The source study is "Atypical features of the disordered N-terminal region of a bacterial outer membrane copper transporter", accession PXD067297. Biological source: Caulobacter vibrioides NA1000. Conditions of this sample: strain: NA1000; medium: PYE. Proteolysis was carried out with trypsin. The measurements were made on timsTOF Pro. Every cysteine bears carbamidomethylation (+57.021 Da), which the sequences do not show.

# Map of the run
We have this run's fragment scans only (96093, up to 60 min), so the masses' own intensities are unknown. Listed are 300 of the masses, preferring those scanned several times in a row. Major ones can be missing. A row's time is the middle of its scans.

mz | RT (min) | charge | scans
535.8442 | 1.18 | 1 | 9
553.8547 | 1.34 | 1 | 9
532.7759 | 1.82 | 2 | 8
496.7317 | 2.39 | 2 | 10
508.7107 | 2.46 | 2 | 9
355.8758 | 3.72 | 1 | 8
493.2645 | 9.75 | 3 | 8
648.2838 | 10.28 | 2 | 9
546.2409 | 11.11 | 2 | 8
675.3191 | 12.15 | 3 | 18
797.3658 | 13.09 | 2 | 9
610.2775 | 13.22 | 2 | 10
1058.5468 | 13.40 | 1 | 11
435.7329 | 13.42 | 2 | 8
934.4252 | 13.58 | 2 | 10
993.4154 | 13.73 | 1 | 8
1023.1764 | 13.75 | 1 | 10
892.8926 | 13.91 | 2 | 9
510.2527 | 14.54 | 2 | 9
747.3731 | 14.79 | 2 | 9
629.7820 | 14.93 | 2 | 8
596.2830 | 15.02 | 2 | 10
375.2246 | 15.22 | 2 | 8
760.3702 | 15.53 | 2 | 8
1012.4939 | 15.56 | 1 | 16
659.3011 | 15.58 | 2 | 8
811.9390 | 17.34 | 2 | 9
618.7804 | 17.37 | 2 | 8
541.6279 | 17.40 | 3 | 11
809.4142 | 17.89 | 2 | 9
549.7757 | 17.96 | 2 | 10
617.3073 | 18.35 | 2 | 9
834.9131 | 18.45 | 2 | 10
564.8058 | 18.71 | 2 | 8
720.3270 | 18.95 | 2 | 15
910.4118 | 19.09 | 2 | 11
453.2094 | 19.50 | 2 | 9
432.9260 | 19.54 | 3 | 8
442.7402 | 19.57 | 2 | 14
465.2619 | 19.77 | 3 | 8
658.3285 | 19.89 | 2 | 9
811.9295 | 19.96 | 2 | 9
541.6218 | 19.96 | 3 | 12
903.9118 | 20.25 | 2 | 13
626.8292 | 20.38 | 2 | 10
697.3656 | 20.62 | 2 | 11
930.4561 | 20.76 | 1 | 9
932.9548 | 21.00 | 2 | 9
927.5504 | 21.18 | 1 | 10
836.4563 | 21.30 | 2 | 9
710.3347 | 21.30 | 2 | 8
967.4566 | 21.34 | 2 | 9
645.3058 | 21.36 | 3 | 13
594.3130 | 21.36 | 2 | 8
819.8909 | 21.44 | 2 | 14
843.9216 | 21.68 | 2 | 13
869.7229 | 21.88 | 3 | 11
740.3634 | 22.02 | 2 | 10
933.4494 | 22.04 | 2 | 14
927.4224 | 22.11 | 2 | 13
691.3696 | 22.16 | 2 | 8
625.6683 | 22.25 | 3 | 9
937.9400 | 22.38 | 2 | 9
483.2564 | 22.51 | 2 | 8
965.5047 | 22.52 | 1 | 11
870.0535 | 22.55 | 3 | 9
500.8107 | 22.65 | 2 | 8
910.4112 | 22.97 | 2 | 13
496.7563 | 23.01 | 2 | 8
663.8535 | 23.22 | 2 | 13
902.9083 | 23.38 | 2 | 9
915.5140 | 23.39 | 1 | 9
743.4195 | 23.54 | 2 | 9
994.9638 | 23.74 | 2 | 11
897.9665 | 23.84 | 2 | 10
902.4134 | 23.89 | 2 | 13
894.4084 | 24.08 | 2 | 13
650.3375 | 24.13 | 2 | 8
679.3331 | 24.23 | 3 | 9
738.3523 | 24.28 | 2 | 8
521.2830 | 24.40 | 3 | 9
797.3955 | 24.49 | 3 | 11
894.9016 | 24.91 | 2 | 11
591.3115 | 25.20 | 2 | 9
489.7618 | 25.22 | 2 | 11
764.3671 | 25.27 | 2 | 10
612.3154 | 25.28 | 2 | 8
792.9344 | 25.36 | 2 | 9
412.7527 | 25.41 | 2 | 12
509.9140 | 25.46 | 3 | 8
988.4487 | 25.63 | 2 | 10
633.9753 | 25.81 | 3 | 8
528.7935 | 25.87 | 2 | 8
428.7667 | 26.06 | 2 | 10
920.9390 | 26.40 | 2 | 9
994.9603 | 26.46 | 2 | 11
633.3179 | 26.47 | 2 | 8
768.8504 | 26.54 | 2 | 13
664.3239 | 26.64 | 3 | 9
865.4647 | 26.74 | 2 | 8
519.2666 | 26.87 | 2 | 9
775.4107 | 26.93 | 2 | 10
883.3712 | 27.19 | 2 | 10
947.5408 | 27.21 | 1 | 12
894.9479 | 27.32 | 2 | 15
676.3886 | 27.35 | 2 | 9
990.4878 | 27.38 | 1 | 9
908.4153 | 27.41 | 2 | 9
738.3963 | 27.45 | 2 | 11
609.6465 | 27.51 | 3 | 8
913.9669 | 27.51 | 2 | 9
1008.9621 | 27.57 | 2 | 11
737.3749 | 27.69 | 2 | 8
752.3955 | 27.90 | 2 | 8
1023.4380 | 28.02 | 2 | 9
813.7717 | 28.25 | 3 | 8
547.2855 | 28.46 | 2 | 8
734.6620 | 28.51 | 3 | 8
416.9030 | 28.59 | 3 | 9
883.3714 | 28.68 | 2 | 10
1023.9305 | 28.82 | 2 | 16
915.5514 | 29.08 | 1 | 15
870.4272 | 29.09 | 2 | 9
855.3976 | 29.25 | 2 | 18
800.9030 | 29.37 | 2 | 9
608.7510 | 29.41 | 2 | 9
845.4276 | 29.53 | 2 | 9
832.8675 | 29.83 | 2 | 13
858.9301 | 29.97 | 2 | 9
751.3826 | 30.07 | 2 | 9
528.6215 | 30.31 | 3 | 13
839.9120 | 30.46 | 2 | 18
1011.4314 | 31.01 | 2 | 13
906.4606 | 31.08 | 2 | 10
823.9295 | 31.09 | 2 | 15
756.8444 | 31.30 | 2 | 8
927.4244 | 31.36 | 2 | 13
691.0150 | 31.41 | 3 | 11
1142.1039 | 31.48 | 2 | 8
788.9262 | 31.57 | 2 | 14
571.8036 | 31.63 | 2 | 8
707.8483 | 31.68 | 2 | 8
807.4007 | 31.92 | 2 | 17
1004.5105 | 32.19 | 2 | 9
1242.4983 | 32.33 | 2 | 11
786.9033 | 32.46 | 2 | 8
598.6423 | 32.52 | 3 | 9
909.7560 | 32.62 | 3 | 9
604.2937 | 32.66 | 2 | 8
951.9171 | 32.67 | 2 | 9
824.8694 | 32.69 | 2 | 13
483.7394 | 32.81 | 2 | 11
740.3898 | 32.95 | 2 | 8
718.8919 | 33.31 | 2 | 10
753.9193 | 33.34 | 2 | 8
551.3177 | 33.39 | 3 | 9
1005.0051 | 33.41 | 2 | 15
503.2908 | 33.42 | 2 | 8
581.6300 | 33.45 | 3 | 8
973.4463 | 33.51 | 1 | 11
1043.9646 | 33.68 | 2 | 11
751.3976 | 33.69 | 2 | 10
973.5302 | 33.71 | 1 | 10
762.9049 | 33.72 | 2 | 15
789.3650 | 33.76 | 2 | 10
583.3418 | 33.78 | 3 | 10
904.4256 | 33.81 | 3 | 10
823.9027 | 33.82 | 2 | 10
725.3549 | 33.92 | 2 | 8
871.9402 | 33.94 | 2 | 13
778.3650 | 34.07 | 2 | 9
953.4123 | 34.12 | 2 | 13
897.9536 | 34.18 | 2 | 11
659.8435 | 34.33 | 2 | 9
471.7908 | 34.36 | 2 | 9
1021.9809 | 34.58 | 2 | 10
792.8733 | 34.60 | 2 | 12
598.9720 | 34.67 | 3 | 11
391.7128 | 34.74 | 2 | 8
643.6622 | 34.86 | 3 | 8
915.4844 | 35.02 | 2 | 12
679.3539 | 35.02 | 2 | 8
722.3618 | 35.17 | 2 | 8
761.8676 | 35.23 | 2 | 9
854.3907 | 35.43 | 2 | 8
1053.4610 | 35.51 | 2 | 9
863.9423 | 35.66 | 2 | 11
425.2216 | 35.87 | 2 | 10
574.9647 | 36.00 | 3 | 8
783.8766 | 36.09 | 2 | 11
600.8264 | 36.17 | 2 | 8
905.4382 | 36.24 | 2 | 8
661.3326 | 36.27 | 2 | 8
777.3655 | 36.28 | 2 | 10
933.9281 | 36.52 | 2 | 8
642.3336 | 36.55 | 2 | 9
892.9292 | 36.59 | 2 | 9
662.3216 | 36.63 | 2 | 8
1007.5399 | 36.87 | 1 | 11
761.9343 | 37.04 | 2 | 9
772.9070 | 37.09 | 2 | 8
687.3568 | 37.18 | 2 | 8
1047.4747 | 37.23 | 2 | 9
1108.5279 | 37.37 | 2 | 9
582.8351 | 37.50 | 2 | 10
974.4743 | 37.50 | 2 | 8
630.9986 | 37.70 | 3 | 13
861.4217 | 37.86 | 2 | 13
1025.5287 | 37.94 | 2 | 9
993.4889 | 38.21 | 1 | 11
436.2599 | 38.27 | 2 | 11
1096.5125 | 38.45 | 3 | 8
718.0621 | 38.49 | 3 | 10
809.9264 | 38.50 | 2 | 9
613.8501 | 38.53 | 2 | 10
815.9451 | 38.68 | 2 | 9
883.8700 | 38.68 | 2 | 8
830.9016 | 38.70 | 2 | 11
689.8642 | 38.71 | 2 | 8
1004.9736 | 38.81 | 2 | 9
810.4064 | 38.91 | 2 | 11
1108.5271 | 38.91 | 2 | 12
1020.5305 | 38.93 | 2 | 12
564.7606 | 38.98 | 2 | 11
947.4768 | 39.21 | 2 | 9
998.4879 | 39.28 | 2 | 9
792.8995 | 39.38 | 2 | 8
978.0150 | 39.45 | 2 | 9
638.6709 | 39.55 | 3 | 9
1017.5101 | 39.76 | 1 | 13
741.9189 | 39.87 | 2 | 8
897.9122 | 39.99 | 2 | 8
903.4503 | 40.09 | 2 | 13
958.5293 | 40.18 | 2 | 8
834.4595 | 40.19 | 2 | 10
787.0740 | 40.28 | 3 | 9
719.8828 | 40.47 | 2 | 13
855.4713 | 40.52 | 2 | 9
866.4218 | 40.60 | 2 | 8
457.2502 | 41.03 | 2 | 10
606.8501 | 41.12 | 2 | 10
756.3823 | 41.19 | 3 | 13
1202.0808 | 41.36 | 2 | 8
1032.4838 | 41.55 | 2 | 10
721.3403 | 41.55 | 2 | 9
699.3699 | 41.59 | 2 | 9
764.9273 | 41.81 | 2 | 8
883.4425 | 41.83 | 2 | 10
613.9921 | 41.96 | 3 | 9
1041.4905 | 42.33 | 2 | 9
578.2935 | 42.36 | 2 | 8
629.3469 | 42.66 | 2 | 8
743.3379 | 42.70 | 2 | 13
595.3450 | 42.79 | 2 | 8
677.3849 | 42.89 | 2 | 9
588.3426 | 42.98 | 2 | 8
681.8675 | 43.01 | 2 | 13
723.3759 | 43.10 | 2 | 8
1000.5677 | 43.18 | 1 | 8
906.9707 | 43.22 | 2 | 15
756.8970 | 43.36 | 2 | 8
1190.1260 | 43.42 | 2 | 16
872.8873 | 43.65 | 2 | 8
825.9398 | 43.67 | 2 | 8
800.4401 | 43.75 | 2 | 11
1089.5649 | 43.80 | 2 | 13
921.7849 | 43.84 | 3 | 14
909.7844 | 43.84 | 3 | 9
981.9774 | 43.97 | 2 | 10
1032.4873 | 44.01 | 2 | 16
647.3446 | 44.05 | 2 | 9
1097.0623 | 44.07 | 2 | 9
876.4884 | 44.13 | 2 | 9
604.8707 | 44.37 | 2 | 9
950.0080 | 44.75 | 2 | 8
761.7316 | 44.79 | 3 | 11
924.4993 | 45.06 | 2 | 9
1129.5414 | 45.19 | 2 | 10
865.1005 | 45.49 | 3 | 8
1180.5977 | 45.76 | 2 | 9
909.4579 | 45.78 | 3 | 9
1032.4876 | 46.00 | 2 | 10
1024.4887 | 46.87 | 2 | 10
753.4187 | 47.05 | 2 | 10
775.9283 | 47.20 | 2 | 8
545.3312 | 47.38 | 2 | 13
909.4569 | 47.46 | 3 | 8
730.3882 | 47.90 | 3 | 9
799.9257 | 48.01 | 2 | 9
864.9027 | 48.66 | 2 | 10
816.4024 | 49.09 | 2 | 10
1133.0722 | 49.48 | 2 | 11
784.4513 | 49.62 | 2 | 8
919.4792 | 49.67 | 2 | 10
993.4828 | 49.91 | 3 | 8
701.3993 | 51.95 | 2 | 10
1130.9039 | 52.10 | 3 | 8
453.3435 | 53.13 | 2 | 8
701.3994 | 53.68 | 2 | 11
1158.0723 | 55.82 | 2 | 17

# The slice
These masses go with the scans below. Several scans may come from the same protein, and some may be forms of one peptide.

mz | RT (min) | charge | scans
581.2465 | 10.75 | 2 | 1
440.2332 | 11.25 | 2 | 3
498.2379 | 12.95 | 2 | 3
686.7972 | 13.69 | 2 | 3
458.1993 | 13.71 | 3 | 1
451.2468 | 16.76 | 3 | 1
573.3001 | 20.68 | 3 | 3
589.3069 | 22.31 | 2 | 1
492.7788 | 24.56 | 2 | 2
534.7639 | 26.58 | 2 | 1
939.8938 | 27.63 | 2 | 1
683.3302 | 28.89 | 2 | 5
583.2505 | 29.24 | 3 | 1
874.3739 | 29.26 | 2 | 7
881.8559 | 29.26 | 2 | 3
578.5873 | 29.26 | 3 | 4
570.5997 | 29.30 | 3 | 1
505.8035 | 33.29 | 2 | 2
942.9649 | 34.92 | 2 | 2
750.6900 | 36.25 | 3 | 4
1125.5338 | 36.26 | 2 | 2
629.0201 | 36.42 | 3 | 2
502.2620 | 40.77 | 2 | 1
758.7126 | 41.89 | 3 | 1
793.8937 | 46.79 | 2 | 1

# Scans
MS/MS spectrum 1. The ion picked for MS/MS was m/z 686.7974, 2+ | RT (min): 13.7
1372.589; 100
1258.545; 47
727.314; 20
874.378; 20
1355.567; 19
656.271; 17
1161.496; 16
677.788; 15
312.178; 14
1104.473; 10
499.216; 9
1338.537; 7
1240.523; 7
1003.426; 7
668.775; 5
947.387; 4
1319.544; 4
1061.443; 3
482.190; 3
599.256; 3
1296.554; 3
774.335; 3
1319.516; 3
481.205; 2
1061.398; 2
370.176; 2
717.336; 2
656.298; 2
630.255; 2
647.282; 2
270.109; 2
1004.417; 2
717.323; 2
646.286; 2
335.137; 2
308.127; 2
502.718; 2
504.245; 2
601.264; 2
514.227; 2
Peptide call: NPGTEFAGGDDHR (prob. 0.99)
Source protein: Uncharacterized protein (CCNA_01520, A0A0H3C9L7)
Interpreted peaks: 312.178 y2, 599.256 y5, 656.271 y6, 727.314 y7, 874.378 y8, 1003.426 y9, 1104.473 y10, 1161.496 y11, 1258.545 y12, 370.176 b4, 499.216 b5, 646.286 b6, 717.323 b7, 774.335 b8, 1240.523 y12-H2O, 481.205 b5-H2O, 482.190 b5-NH3, 677.788 precursor-H2O++, 1372.589 precursor

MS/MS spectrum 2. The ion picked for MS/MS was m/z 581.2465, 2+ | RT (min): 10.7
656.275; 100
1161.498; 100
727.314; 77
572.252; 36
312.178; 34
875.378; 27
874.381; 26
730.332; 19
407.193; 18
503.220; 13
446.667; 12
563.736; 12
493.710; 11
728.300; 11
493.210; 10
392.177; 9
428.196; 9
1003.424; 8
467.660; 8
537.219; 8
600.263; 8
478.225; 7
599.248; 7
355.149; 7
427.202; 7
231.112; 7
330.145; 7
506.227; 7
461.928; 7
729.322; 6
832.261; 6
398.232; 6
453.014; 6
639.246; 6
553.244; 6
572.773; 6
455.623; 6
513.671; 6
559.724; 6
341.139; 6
Compared with scan 1, this peptide measures about 211.10 Da lighter. The peaks in common include scan 1's y2, y5, y6, y7, y8 and y9. Shifted by that mass: that scan's b7 to 506.227 (b5 here).
Peptide call: GTEFAGGDDHR (prob. 0.99)
Source protein: Uncharacterized protein (CCNA_01520, A0A0H3C9L7)
Interpreted peaks: 312.178 y2, 427.202 y3, 599.248 y5, 656.275 y6, 727.314 y7, 874.381 y8, 1003.424 y9, 506.227 b5, 639.246 y6-NH3, 493.210 y9-H2O++, 1161.498 precursor, 493.710 y9-H2O++ isotope, 875.378 y8 isotope

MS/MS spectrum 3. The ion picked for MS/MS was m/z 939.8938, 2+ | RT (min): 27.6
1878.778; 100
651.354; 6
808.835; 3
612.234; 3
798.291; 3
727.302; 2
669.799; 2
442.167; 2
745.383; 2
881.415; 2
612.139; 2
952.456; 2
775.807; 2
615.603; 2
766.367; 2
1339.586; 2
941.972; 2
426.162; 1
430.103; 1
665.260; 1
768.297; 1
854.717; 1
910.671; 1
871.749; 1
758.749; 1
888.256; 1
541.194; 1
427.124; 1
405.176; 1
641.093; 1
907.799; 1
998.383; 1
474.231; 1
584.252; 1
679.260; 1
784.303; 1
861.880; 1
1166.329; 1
Peptide call: FDYDAADEADDEPLHR (prob. 0.99)
Source protein: Uncharacterized protein (CCNA_01520, A0A0H3C9L7)
Interpreted peaks: 651.354 y5, 881.415 y7, 952.456 y8, 669.799 y12++, 727.302 y13++, 808.835 y14++, 426.162 b3, 541.194 b4, 612.234 b5, 798.291 b7, 998.383 b9, 665.260 b6-H2O, 1878.778 precursor

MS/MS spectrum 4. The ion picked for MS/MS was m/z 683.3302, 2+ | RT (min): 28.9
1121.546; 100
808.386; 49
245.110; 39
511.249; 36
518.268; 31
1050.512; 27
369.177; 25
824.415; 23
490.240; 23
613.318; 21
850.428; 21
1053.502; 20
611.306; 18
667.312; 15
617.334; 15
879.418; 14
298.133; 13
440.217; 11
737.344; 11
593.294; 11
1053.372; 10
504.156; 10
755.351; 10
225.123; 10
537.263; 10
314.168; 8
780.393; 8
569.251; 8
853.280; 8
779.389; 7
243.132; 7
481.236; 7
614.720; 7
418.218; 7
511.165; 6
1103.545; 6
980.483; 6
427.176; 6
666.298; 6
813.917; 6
Peptide call: ELAPEAPAAEAAPE (prob. 0.99)
Source protein: Small ribosomal subunit protein uS2 (rpsB, B8GWS3)
Interpreted peaks: 245.110 y2, 755.351 y8, 243.132 b2, 314.168 b3, 611.306 b6, 779.389 b8, 850.428 b9, 1050.512 b11, 1121.546 b12, 298.133 y3-H2O, 369.177 y4-H2O, 569.251 y6-H2O, 737.344 y8-H2O, 808.386 y9-H2O, 225.123 b2-H2O, 593.294 b6-H2O, 1103.545 b12-H2O, 511.249 internal PAAEAA, 537.263 internal PEAPAA

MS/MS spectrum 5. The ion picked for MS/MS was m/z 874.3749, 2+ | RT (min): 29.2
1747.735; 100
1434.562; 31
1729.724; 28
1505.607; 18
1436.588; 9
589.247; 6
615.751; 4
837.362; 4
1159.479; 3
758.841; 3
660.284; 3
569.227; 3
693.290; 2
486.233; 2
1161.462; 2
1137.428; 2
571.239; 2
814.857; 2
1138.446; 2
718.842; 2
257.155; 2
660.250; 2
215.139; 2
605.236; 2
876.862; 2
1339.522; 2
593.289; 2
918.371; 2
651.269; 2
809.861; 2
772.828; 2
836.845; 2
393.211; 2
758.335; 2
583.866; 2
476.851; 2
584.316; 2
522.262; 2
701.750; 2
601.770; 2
Peptide call: ELAPEAPAAEAAPESAEG with a potassium ion in place of a proton (+37.956 Da) (unlocalised) (prob. 0.40)
Source protein: Small ribosomal subunit protein uS2 (rpsB, B8GWS3), if the peptide is right
Interpreted peaks: 589.247 y6, 660.284 y7, 1137.428 y12, 1434.562 y15, 1505.607 y16, 1159.479 b12, 571.239 y6-H2O, 393.211 b4-H2O, 522.262 b5-H2O, 593.289 b6-H2O, 215.139 a2, 1747.735 precursor

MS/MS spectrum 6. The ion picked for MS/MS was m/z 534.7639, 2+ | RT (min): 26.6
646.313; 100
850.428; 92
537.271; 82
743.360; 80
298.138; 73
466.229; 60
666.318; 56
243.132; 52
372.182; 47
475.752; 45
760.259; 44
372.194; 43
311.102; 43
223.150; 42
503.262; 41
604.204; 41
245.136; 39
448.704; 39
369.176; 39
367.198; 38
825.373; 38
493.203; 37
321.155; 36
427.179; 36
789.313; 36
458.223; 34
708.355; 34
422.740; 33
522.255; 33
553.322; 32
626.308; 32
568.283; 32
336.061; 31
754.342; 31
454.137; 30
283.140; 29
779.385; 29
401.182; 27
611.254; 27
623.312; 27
Relative to scan 4, the neutral mass is about 297.13 Da lighter. The peaks in common include scan 4's b2, b8 and b9. Moved by the same mass: that scan's y8 to 458.223 (y5 here).
Peptide call: ELAPEAPAAEA (prob. 0.99)
Source protein: Small ribosomal subunit protein uS2 (rpsB, B8GWS3)
Interpreted peaks: 458.223 y5, 243.132 b2, 708.355 b7, 779.385 b8, 850.428 b9, 522.255 b5-H2O

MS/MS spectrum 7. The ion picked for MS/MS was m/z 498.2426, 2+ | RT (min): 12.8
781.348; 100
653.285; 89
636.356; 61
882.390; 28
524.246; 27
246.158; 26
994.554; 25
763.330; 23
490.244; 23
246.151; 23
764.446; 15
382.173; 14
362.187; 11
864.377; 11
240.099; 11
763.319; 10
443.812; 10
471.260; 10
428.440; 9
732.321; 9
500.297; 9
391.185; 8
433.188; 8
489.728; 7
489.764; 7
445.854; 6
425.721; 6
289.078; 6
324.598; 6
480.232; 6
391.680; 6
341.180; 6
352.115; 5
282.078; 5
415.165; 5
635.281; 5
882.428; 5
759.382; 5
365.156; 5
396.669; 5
Peptide call: LTQEYDAR (prob. 0.99)
Source protein: DUF2987 domain-containing protein (CCNA_02338, A0A0H3C8T8)
Interpreted peaks: 246.158 y2, 524.246 y4, 653.285 y5, 781.348 y6, 391.185 y6++, 882.390 y7, 635.281 y5-H2O, 763.330 y6-H2O, 382.173 y6-H2O++, 864.377 y7-H2O, 433.188 y7-NH3++, 732.321 b6-H2O, 489.728 precursor-NH3++

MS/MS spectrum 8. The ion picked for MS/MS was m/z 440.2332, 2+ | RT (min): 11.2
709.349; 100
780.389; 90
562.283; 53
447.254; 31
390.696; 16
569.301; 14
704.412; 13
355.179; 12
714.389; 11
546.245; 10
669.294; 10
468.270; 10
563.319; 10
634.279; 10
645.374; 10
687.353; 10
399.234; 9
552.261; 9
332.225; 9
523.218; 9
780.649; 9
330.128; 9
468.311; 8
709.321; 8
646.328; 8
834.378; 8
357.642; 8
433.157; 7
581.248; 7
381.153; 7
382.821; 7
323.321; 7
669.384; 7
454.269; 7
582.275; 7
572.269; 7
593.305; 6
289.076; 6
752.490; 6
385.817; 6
Peptide call: VAFDDGKK (prob. 0.99)
Source protein: DUF2987 domain-containing protein (CCNA_02338, A0A0H3C8T8)
Interpreted peaks: 332.225 y3, 447.254 y4, 562.283 y5, 709.349 y6, 355.179 y6++, 780.389 y7, 390.696 y7++

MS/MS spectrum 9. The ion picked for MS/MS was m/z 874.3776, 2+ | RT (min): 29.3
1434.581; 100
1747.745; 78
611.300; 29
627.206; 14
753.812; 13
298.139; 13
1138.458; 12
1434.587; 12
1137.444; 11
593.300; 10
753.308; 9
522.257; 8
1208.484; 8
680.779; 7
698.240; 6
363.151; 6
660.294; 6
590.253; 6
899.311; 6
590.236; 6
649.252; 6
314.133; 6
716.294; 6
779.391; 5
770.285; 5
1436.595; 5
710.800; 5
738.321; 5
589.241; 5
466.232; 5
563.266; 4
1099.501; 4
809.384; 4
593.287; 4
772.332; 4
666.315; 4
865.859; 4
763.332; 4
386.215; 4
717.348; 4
Peptide call: ELAPEAPAAEAAPESAEG and a potassium ion in place of a proton (+37.956 Da), position not fixed by the fragments (prob. 0.40)
Source protein: Small ribosomal subunit protein uS2 (rpsB, B8GWS3), if the peptide is right
Interpreted peaks: 627.206 y6, 698.240 y7, 1137.444 y12, 1208.484 y13, 1434.581 y15, 611.300 b6, 779.391 b8, 522.257 b5-H2O, 593.287 b6-H2O, 865.859 precursor-NH3++, 1747.745 precursor, 298.139 internal APE, 314.133 internal PES, 466.232 internal PEAPA, 1138.458 y12 isotope

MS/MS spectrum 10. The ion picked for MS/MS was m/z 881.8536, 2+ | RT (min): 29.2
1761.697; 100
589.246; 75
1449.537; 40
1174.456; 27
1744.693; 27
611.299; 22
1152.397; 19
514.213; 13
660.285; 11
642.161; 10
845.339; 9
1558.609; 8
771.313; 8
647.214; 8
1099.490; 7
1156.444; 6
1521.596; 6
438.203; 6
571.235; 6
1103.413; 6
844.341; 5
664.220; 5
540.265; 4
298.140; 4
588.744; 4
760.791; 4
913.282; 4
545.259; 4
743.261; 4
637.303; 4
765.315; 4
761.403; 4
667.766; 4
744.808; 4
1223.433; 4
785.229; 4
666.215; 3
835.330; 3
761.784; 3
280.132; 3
Peptide call: ELAPEAPAAEAAPESAEG with an iron(III) ion in place of three protons (+52.911 Da) (unlocalised) (prob. 0.40)
Source protein: Small ribosomal subunit protein uS2 (rpsB, B8GWS3), if the peptide is right
Interpreted peaks: 589.246 y6, 660.285 y7, 913.282 y9, 1152.397 y12, 1223.433 y13, 1449.537 y15, 540.265 b5, 611.299 b6, 1103.413 b11, 1174.456 b12, 1558.609 b16, 571.235 y6-H2O, 1156.444 b12-H2O, 298.140 internal APE, 514.213 internal PESAE

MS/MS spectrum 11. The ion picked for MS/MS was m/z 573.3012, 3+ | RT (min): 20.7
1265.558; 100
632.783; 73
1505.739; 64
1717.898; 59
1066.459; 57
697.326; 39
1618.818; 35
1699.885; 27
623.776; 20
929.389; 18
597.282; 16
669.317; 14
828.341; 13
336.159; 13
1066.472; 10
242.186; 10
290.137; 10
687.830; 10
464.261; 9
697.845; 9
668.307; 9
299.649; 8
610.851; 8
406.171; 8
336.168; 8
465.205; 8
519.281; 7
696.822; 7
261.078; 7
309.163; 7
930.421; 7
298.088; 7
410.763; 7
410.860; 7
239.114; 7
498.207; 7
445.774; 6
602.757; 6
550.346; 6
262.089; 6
Peptide call: VLLKPTHTCAVYCR (prob. 0.99)
Source protein: Lysine 2,3-aminomutase (CCNA_00753, A0A0H3C4I7)
Interpreted peaks: 498.207 y3, 597.282 y4, 668.307 y5, 828.341 y6, 929.389 y7, 465.205 y7++, 1066.459 y8, 632.783 y10++, 696.822 y11++, 1505.739 y12, 1618.818 y13, 445.774 b8++, 610.851 b11++, 406.171 y6-NH3++, 623.776 y10-H2O++, 687.830 y11-H2O++, 239.114 internal TH, 242.186 internal LK, 336.168 internal PTH, 464.261 internal KPTH

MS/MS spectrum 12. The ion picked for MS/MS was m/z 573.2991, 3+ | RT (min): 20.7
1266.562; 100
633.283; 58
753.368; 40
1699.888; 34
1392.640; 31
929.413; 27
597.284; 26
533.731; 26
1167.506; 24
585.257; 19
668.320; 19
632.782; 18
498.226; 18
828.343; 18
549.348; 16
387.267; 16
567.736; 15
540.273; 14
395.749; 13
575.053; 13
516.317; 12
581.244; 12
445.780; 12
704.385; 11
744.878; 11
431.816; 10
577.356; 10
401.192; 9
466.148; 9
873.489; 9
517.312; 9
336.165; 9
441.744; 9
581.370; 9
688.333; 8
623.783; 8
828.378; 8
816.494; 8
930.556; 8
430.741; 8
The same precursor as scan 11 and at about the same time. The peaks in common include that scan's b8++, y4, y5, y6 and y10++.
Peptide call: VLLKPTHTCAVYCR (prob. 0.99)
Source protein: Lysine 2,3-aminomutase (CCNA_00753, A0A0H3C4I7)
Interpreted peaks: 597.284 y4, 668.320 y5, 828.343 y6, 929.413 y7, 533.731 y8++, 1167.506 y9, 632.782 y10++, 1392.640 y11, 753.368 y12++, 445.780 b8++, 623.783 y10-H2O++, 336.165 internal PTH

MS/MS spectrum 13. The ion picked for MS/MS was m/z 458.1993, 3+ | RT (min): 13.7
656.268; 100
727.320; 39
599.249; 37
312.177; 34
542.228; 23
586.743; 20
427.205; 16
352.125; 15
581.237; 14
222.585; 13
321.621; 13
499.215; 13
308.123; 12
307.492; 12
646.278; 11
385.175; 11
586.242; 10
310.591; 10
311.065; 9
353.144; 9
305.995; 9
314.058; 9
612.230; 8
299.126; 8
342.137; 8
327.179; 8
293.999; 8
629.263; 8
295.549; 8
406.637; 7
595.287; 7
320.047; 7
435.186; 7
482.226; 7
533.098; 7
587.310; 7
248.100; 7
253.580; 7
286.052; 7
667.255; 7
Same neutral mass as scan 1, in a different charge state and at about the same time. Recurring here: scan 1's b5, b6, y2, y5, y6 and y7.
Peptide call: NPGTEFAGGDDHR (prob. 0.99)
Source protein: Uncharacterized protein (CCNA_01520, A0A0H3C9L7)
Interpreted peaks: 312.177 y2, 427.205 y3, 542.228 y4, 599.249 y5, 656.268 y6, 727.320 y7, 499.215 b5, 646.278 b6, 581.237 y5-H2O, 353.144 b4-NH3, 629.263 b6-NH3, 435.186 internal GTEF

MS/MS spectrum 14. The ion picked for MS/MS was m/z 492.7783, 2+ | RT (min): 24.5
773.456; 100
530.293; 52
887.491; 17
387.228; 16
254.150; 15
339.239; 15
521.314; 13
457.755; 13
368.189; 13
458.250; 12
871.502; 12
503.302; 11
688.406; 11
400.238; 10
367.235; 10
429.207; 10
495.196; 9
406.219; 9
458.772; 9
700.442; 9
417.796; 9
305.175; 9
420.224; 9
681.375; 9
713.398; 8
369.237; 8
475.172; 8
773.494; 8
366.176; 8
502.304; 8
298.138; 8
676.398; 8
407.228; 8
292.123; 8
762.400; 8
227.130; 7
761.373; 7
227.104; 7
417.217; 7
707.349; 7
Peptide call: PNPGVLYPK (prob. 0.99)
Source protein: prephenate dehydrogenase (CCNA_02307, A0A0H3CA35)
Interpreted peaks: 407.228 y3, 676.398 y6, 773.456 y7, 387.228 y7++, 887.491 y8, 366.176 b4, 502.304 y4-H2O, 254.150 internal PGV, 367.235 internal PGVL, 368.189 internal NPGV, 530.293 internal PGVLY

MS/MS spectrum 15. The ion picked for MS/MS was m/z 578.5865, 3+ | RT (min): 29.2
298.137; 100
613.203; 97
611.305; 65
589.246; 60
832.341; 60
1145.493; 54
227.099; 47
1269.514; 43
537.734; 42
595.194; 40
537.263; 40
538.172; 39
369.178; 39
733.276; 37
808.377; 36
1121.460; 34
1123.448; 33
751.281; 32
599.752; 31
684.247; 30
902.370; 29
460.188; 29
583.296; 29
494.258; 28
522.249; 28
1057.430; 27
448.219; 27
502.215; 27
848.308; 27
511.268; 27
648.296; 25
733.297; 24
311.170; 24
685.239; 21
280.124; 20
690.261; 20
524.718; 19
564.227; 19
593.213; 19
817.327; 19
Peptide call: ELAPEAPAAEAAPESAEG, carrying an aluminium ion in place of three protons (+23.958 Da) at an undetermined site (prob. 0.40)
Source protein: Small ribosomal subunit protein uS2 (rpsB, B8GWS3), if the peptide is right
Interpreted peaks: 589.246 y6, 1123.448 y12, 611.305 b6, 1145.493 b12, 522.249 b5-H2O

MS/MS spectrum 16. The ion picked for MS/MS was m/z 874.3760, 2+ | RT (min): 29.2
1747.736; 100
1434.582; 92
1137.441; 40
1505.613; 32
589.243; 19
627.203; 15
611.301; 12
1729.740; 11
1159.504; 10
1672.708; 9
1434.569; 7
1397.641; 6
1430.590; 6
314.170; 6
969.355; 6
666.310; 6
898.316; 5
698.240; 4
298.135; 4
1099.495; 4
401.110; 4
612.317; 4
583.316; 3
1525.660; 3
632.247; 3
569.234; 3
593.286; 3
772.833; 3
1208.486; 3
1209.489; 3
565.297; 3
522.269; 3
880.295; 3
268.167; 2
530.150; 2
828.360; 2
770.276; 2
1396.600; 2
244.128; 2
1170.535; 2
Compared with scan 4, the neutral mass is about 382.09 Da heavier. Shared peaks include that scan's b3 and b6. Shifted by that mass: scan 4's y2 to 627.203 (y6 here), y8 to 1137.441 (y12 here).
Peptide call: ELAPEAPAAEAAPESAEG + a potassium ion in place of a proton (+37.956 Da) (site open) (prob. 0.90)
Source protein: Small ribosomal subunit protein uS2 (rpsB, B8GWS3)
Interpreted peaks: 401.110 y4, 530.150 y5, 627.203 y6, 698.240 y7, 898.316 y9, 969.355 y10, 1137.441 y12, 1208.486 y13, 1434.582 y15, 1505.613 y16, 314.170 b3, 611.301 b6, 1672.708 b17, 593.286 b6-H2O, 1747.736 precursor, 1209.489 y13 isotope

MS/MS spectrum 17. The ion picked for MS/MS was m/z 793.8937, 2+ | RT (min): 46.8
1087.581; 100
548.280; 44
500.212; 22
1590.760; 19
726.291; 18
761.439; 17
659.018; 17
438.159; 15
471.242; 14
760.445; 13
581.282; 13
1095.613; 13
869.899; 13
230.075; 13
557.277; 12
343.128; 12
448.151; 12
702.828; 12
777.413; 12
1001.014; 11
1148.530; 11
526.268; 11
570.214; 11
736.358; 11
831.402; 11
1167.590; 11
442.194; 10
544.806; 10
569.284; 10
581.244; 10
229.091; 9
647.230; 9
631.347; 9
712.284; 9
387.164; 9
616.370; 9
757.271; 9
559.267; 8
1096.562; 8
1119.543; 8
Peptide call: GVNDNPETLVELMR (prob. 0.90)
Source protein: Lysine 2,3-aminomutase (CCNA_00753, A0A0H3C4I7)
Interpreted peaks: 548.280 y4, 760.445 y6, 1087.581 y9, 500.212 b5, 726.291 b7, 442.194 internal NPET

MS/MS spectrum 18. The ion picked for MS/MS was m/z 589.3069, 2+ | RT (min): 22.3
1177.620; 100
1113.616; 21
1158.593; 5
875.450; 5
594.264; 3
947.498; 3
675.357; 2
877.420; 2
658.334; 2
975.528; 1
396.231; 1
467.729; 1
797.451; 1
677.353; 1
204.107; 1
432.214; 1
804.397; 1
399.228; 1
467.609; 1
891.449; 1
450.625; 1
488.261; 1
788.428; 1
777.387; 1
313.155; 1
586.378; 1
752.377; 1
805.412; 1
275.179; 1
Peptide call: TTVAEGQAIMR via the M+1 peak (prob. 0.85)
Source protein: Lysine 2,3-aminomutase (CCNA_00753, A0A0H3C4I7)
Interpreted peaks: 675.357 y6, 804.397 y7, 875.450 y8, 658.334 y6-NH3

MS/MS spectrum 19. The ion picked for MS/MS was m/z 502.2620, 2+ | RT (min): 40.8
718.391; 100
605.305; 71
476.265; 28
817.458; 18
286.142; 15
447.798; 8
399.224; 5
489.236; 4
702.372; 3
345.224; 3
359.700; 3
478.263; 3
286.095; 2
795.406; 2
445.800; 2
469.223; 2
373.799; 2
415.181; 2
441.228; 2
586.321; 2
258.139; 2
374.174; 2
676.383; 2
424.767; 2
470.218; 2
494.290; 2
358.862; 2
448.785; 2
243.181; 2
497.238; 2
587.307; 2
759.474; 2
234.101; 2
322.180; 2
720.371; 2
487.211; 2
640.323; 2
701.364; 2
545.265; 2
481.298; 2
Peptide call: DAVLEMLGR (prob. 0.90)
Source protein: prephenate dehydrogenase (CCNA_02307, A0A0H3CA35)
Interpreted peaks: 345.224 y3, 476.265 y4, 605.305 y5, 718.391 y6, 359.700 y6++, 817.458 y7, 286.142 b3, 399.224 b4, 701.364 y6-NH3, 374.174 internal LEM

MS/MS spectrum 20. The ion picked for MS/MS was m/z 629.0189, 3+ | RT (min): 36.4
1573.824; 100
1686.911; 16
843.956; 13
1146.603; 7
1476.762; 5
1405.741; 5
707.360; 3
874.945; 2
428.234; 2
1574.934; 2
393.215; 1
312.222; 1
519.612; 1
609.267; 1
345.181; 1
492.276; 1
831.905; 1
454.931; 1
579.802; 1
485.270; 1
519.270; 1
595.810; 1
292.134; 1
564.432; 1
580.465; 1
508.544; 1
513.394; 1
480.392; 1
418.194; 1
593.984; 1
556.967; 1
Peptide call: VVIPAMKPGATLTDVGSTK (prob. 0.90)
Source protein: prephenate dehydrogenase (CCNA_02307, A0A0H3CA35)
Interpreted peaks: 707.360 y7, 1146.603 y12, 1405.741 y14, 1476.762 y15, 1573.824 y16, 1686.911 y17, 843.956 y17++, 312.222 b3, 345.181 y7-H2O++, 428.234 internal PAMK

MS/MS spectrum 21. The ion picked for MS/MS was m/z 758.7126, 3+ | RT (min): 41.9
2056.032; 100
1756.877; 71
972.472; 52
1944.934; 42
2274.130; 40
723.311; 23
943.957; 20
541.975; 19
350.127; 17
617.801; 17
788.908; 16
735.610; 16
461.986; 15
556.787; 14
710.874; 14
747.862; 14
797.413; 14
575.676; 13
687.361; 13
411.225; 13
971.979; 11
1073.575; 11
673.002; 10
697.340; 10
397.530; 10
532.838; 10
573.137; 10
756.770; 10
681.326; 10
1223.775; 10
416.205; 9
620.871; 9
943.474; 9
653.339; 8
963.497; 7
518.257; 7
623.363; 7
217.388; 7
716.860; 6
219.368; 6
Peptide call: FALGEYVTVTDEDGRPLTYK (prob. 0.90)
Source protein: Uncharacterized protein (CCNA_01520, A0A0H3C9L7)
Interpreted peaks: 411.225 y3, 797.413 y14++, 1756.877 y15, 943.474 y16++, 971.979 y17++, 2056.032 y18, 518.257 b5, 681.326 b6, 788.908 y14-NH3++, 2274.130 precursor

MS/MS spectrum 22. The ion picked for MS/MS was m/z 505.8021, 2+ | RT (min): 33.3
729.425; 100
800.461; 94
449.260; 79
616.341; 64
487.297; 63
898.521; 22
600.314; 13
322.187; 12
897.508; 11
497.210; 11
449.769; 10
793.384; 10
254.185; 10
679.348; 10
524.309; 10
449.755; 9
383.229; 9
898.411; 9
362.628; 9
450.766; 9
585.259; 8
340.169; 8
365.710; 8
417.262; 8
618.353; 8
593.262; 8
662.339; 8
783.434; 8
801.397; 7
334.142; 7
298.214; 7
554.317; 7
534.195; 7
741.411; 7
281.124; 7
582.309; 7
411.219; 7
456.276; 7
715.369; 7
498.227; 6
Peptide call: LPALEAVAAR (prob. 0.99)
Source protein: Lysine 2,3-aminomutase (CCNA_00753, A0A0H3C4I7)
Interpreted peaks: 487.297 y5, 616.341 y6, 729.425 y7, 800.461 y8, 897.508 y9, 449.260 y9++, 524.309 b5, 783.434 y8-NH3, 254.185 a3

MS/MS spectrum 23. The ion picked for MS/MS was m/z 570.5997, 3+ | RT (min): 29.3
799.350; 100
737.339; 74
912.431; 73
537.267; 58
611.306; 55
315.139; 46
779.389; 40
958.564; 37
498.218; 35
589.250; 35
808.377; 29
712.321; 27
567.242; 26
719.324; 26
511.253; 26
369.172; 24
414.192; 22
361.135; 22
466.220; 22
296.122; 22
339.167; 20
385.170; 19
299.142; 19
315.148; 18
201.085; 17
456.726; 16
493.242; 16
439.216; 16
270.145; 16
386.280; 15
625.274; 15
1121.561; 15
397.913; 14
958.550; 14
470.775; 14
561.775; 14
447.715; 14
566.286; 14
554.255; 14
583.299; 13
Relative to scan 4, the neutral mass is about 344.13 Da heavier. The peaks in common include scan 4's b6, b8 and b12. Shifted by that mass: that scan's y2 to 589.250 (y6 here).
Peptide call: ELAPEAPAAEAAPESAEG (prob. 0.60)
Source protein: Small ribosomal subunit protein uS2 (rpsB, B8GWS3), if the peptide is right
Interpreted peaks: 589.250 y6, 611.306 b6, 779.389 b8, 1121.561 b12

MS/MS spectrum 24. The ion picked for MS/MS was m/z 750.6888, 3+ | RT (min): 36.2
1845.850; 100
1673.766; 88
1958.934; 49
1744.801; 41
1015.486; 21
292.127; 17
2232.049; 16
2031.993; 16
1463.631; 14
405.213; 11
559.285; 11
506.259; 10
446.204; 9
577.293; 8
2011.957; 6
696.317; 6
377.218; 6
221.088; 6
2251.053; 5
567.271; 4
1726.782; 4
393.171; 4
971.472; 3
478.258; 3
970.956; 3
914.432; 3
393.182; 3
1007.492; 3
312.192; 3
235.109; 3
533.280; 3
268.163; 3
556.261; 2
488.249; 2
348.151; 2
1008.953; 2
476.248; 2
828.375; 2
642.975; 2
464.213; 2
Peptide call: GYALTAPLTEDGHIDEGEYAK (prob. 0.90)
Source protein: Uncharacterized protein (CCNA_01520, A0A0H3C9L7)
Interpreted peaks: 567.271 y5, 696.317 y6, 1463.631 y13, 1673.766 y15, 1744.801 y16, 1845.850 y17, 1958.934 y18, 1015.486 y19++, 292.127 b3, 405.213 b4, 506.259 b5, 577.293 b6, 828.375 y15-H2O++, 1726.782 y16-H2O, 914.432 y17-H2O++, 970.956 y18-H2O++, 2011.957 y19-H2O, 488.249 b5-H2O, 559.285 b6-H2O, 377.218 a4, 235.109 internal YA, 312.192 internal PLT, 556.261 internal PLTED

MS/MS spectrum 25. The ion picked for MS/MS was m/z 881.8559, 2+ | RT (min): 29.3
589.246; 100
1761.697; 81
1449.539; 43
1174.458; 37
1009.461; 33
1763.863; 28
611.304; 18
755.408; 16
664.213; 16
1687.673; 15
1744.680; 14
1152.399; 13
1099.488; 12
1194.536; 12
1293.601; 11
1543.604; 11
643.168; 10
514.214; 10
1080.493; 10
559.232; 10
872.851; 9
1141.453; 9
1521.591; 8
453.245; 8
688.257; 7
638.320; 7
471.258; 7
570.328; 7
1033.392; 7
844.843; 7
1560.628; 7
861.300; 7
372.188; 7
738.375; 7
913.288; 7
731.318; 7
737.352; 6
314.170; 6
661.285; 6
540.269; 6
Peptide call: not identified

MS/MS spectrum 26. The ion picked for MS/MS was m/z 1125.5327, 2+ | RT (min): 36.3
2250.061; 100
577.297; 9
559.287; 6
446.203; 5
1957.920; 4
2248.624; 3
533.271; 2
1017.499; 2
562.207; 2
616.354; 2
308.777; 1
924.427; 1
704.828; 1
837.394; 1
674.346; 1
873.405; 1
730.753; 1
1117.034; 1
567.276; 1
Peptide call: GYALTAPLTEDGHIDEGEYAK (prob. 0.60)
Source protein: Uncharacterized protein (CCNA_01520, A0A0H3C9L7), if the peptide is right
Interpreted peaks: 567.276 y5, 924.427 y8, 577.297 b6, 674.346 b7, 559.287 b6-H2O, 2250.061 precursor

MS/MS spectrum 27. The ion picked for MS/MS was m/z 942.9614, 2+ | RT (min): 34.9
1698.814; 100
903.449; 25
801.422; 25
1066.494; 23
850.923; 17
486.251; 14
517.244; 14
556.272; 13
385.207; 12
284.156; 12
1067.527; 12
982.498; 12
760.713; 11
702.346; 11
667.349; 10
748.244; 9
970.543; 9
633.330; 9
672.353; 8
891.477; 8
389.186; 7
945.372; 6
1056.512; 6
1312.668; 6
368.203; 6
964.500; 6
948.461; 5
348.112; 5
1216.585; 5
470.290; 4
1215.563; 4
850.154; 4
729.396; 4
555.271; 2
Peptide call: unassigned

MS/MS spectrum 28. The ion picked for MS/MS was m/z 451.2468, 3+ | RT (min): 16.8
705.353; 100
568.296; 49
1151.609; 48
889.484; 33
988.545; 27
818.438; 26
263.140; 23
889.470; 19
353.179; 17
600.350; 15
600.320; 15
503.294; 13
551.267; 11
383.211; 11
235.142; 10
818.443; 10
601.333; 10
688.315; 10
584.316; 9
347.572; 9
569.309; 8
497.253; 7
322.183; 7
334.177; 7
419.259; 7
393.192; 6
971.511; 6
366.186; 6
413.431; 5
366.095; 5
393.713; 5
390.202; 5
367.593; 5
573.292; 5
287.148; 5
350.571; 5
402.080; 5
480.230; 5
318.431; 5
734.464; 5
Peptide call: TVYVALHANHAR (prob. 0.99)
Source protein: Lysine 2,3-aminomutase (CCNA_00753, A0A0H3C4I7)
Interpreted peaks: 383.211 y3, 497.253 y4, 568.296 y5, 705.353 y6, 353.179 y6++, 818.438 y7, 889.470 y8, 988.545 y9, 1151.609 y10, 366.186 y3-NH3, 480.230 y4-NH3, 551.267 y5-NH3, 688.315 y6-NH3, 971.511 y9-NH3, 235.142 internal VY-CO, 263.140 internal VY, 334.177 internal YVA

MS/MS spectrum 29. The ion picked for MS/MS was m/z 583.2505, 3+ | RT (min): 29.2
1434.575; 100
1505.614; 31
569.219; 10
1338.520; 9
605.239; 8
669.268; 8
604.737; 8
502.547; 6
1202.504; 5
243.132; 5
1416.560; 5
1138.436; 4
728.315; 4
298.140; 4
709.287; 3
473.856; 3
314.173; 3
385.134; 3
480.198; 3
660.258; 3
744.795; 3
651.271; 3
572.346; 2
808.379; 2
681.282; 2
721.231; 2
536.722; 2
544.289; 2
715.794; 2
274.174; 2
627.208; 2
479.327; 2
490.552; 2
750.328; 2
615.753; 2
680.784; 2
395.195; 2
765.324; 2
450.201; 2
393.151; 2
Peptide call: no reliable match

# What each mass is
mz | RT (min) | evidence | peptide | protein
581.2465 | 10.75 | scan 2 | GTEFAGGDDHR | Uncharacterized protein (A0A0H3C9L7)
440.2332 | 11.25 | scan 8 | VAFDDGKK | DUF2987 domain-containing protein (A0A0H3C8T8)
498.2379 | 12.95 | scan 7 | LTQEYDAR | DUF2987 domain-containing protein (A0A0H3C8T8)
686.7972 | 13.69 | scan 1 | NPGTEFAGGDDHR | Uncharacterized protein (A0A0H3C9L7)
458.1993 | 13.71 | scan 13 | NPGTEFAGGDDHR | Uncharacterized protein (A0A0H3C9L7)
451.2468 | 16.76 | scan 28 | TVYVALHANHAR | Lysine 2,3-aminomutase (A0A0H3C4I7)
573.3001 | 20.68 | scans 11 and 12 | VLLKPTHTCAVYCR | Lysine 2,3-aminomutase (A0A0H3C4I7)
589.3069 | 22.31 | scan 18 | TTVAEGQAIMR via the M+1 peak | Lysine 2,3-aminomutase (A0A0H3C4I7)
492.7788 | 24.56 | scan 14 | PNPGVLYPK | prephenate dehydrogenase (A0A0H3CA35)
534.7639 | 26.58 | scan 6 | ELAPEAPAAEA | rpsB
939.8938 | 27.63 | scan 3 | FDYDAADEADDEPLHR | Uncharacterized protein (A0A0H3C9L7)
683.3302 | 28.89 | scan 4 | ELAPEAPAAEAAPE | rpsB
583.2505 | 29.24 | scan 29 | unlabelled | -
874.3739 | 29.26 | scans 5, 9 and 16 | ELAPEAPAAEAAPESAEG plus a potassium ion in place of a proton (+37.956 Da), site not determined | rpsB
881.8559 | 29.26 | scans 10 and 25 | ELAPEAPAAEAAPESAEG, carrying an iron(III) ion in place of three protons (+52.911 Da) at an undetermined site (only a guess) | rpsB, if the peptide is right
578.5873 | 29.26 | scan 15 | ELAPEAPAAEAAPESAEG with an aluminium ion in place of three protons (+23.958 Da); the site is not settled (only a guess) | rpsB, if the peptide is right
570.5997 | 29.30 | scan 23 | ELAPEAPAAEAAPESAEG (uncertain) | rpsB, if the peptide is right
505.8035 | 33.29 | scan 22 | LPALEAVAAR | Lysine 2,3-aminomutase (A0A0H3C4I7)
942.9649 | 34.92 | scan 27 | unlabelled | -
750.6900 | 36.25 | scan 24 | GYALTAPLTEDGHIDEGEYAK | Uncharacterized protein (A0A0H3C9L7)
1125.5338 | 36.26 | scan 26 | GYALTAPLTEDGHIDEGEYAK (uncertain) | Uncharacterized protein (A0A0H3C9L7), if the peptide is right
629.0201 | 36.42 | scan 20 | VVIPAMKPGATLTDVGSTK | prephenate dehydrogenase (A0A0H3CA35)
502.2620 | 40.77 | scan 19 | DAVLEMLGR | prephenate dehydrogenase (A0A0H3CA35)
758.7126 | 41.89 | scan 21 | FALGEYVTVTDEDGRPLTYK | Uncharacterized protein (A0A0H3C9L7)
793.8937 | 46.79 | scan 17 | GVNDNPETLVELMR | Lysine 2,3-aminomutase (A0A0H3C4I7)

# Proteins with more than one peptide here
- Scans 1, 2, 3, 13, 21 and 24: 5 peptides of Uncharacterized protein (CCNA_01520, A0A0H3C9L7). These scans cover residues 13-46, 76-91 and 97-116 of its 124 residues. Scan 26 may belong here too.
- Scans 4, 6 and 16: 3 peptides of Small ribosomal subunit protein uS2 (rpsB, B8GWS3). These scans cover residues 251-268 of its 268 residues. Scans 5, 9, 10, 15 and 23 may belong here too.
- Scans 7 and 8: 2 peptides of DUF2987 domain-containing protein (CCNA_02338, A0A0H3C8T8). These scans cover residues 131-138 and 218-225 of its 225 residues.
- Scans 11, 12, 17, 18, 22 and 28: 5 peptides of Lysine 2,3-aminomutase (CCNA_00753, A0A0H3C4I7). These scans cover residues 24-33, 96-109, 205-216, 245-258 and 284-294 of its 345 residues.
- Scans 14, 19 and 20: 3 peptides of prephenate dehydrogenase (CCNA_02307, A0A0H3CA35). These scans cover residues 2-10, 87-105 and 251-259 of its 312 residues.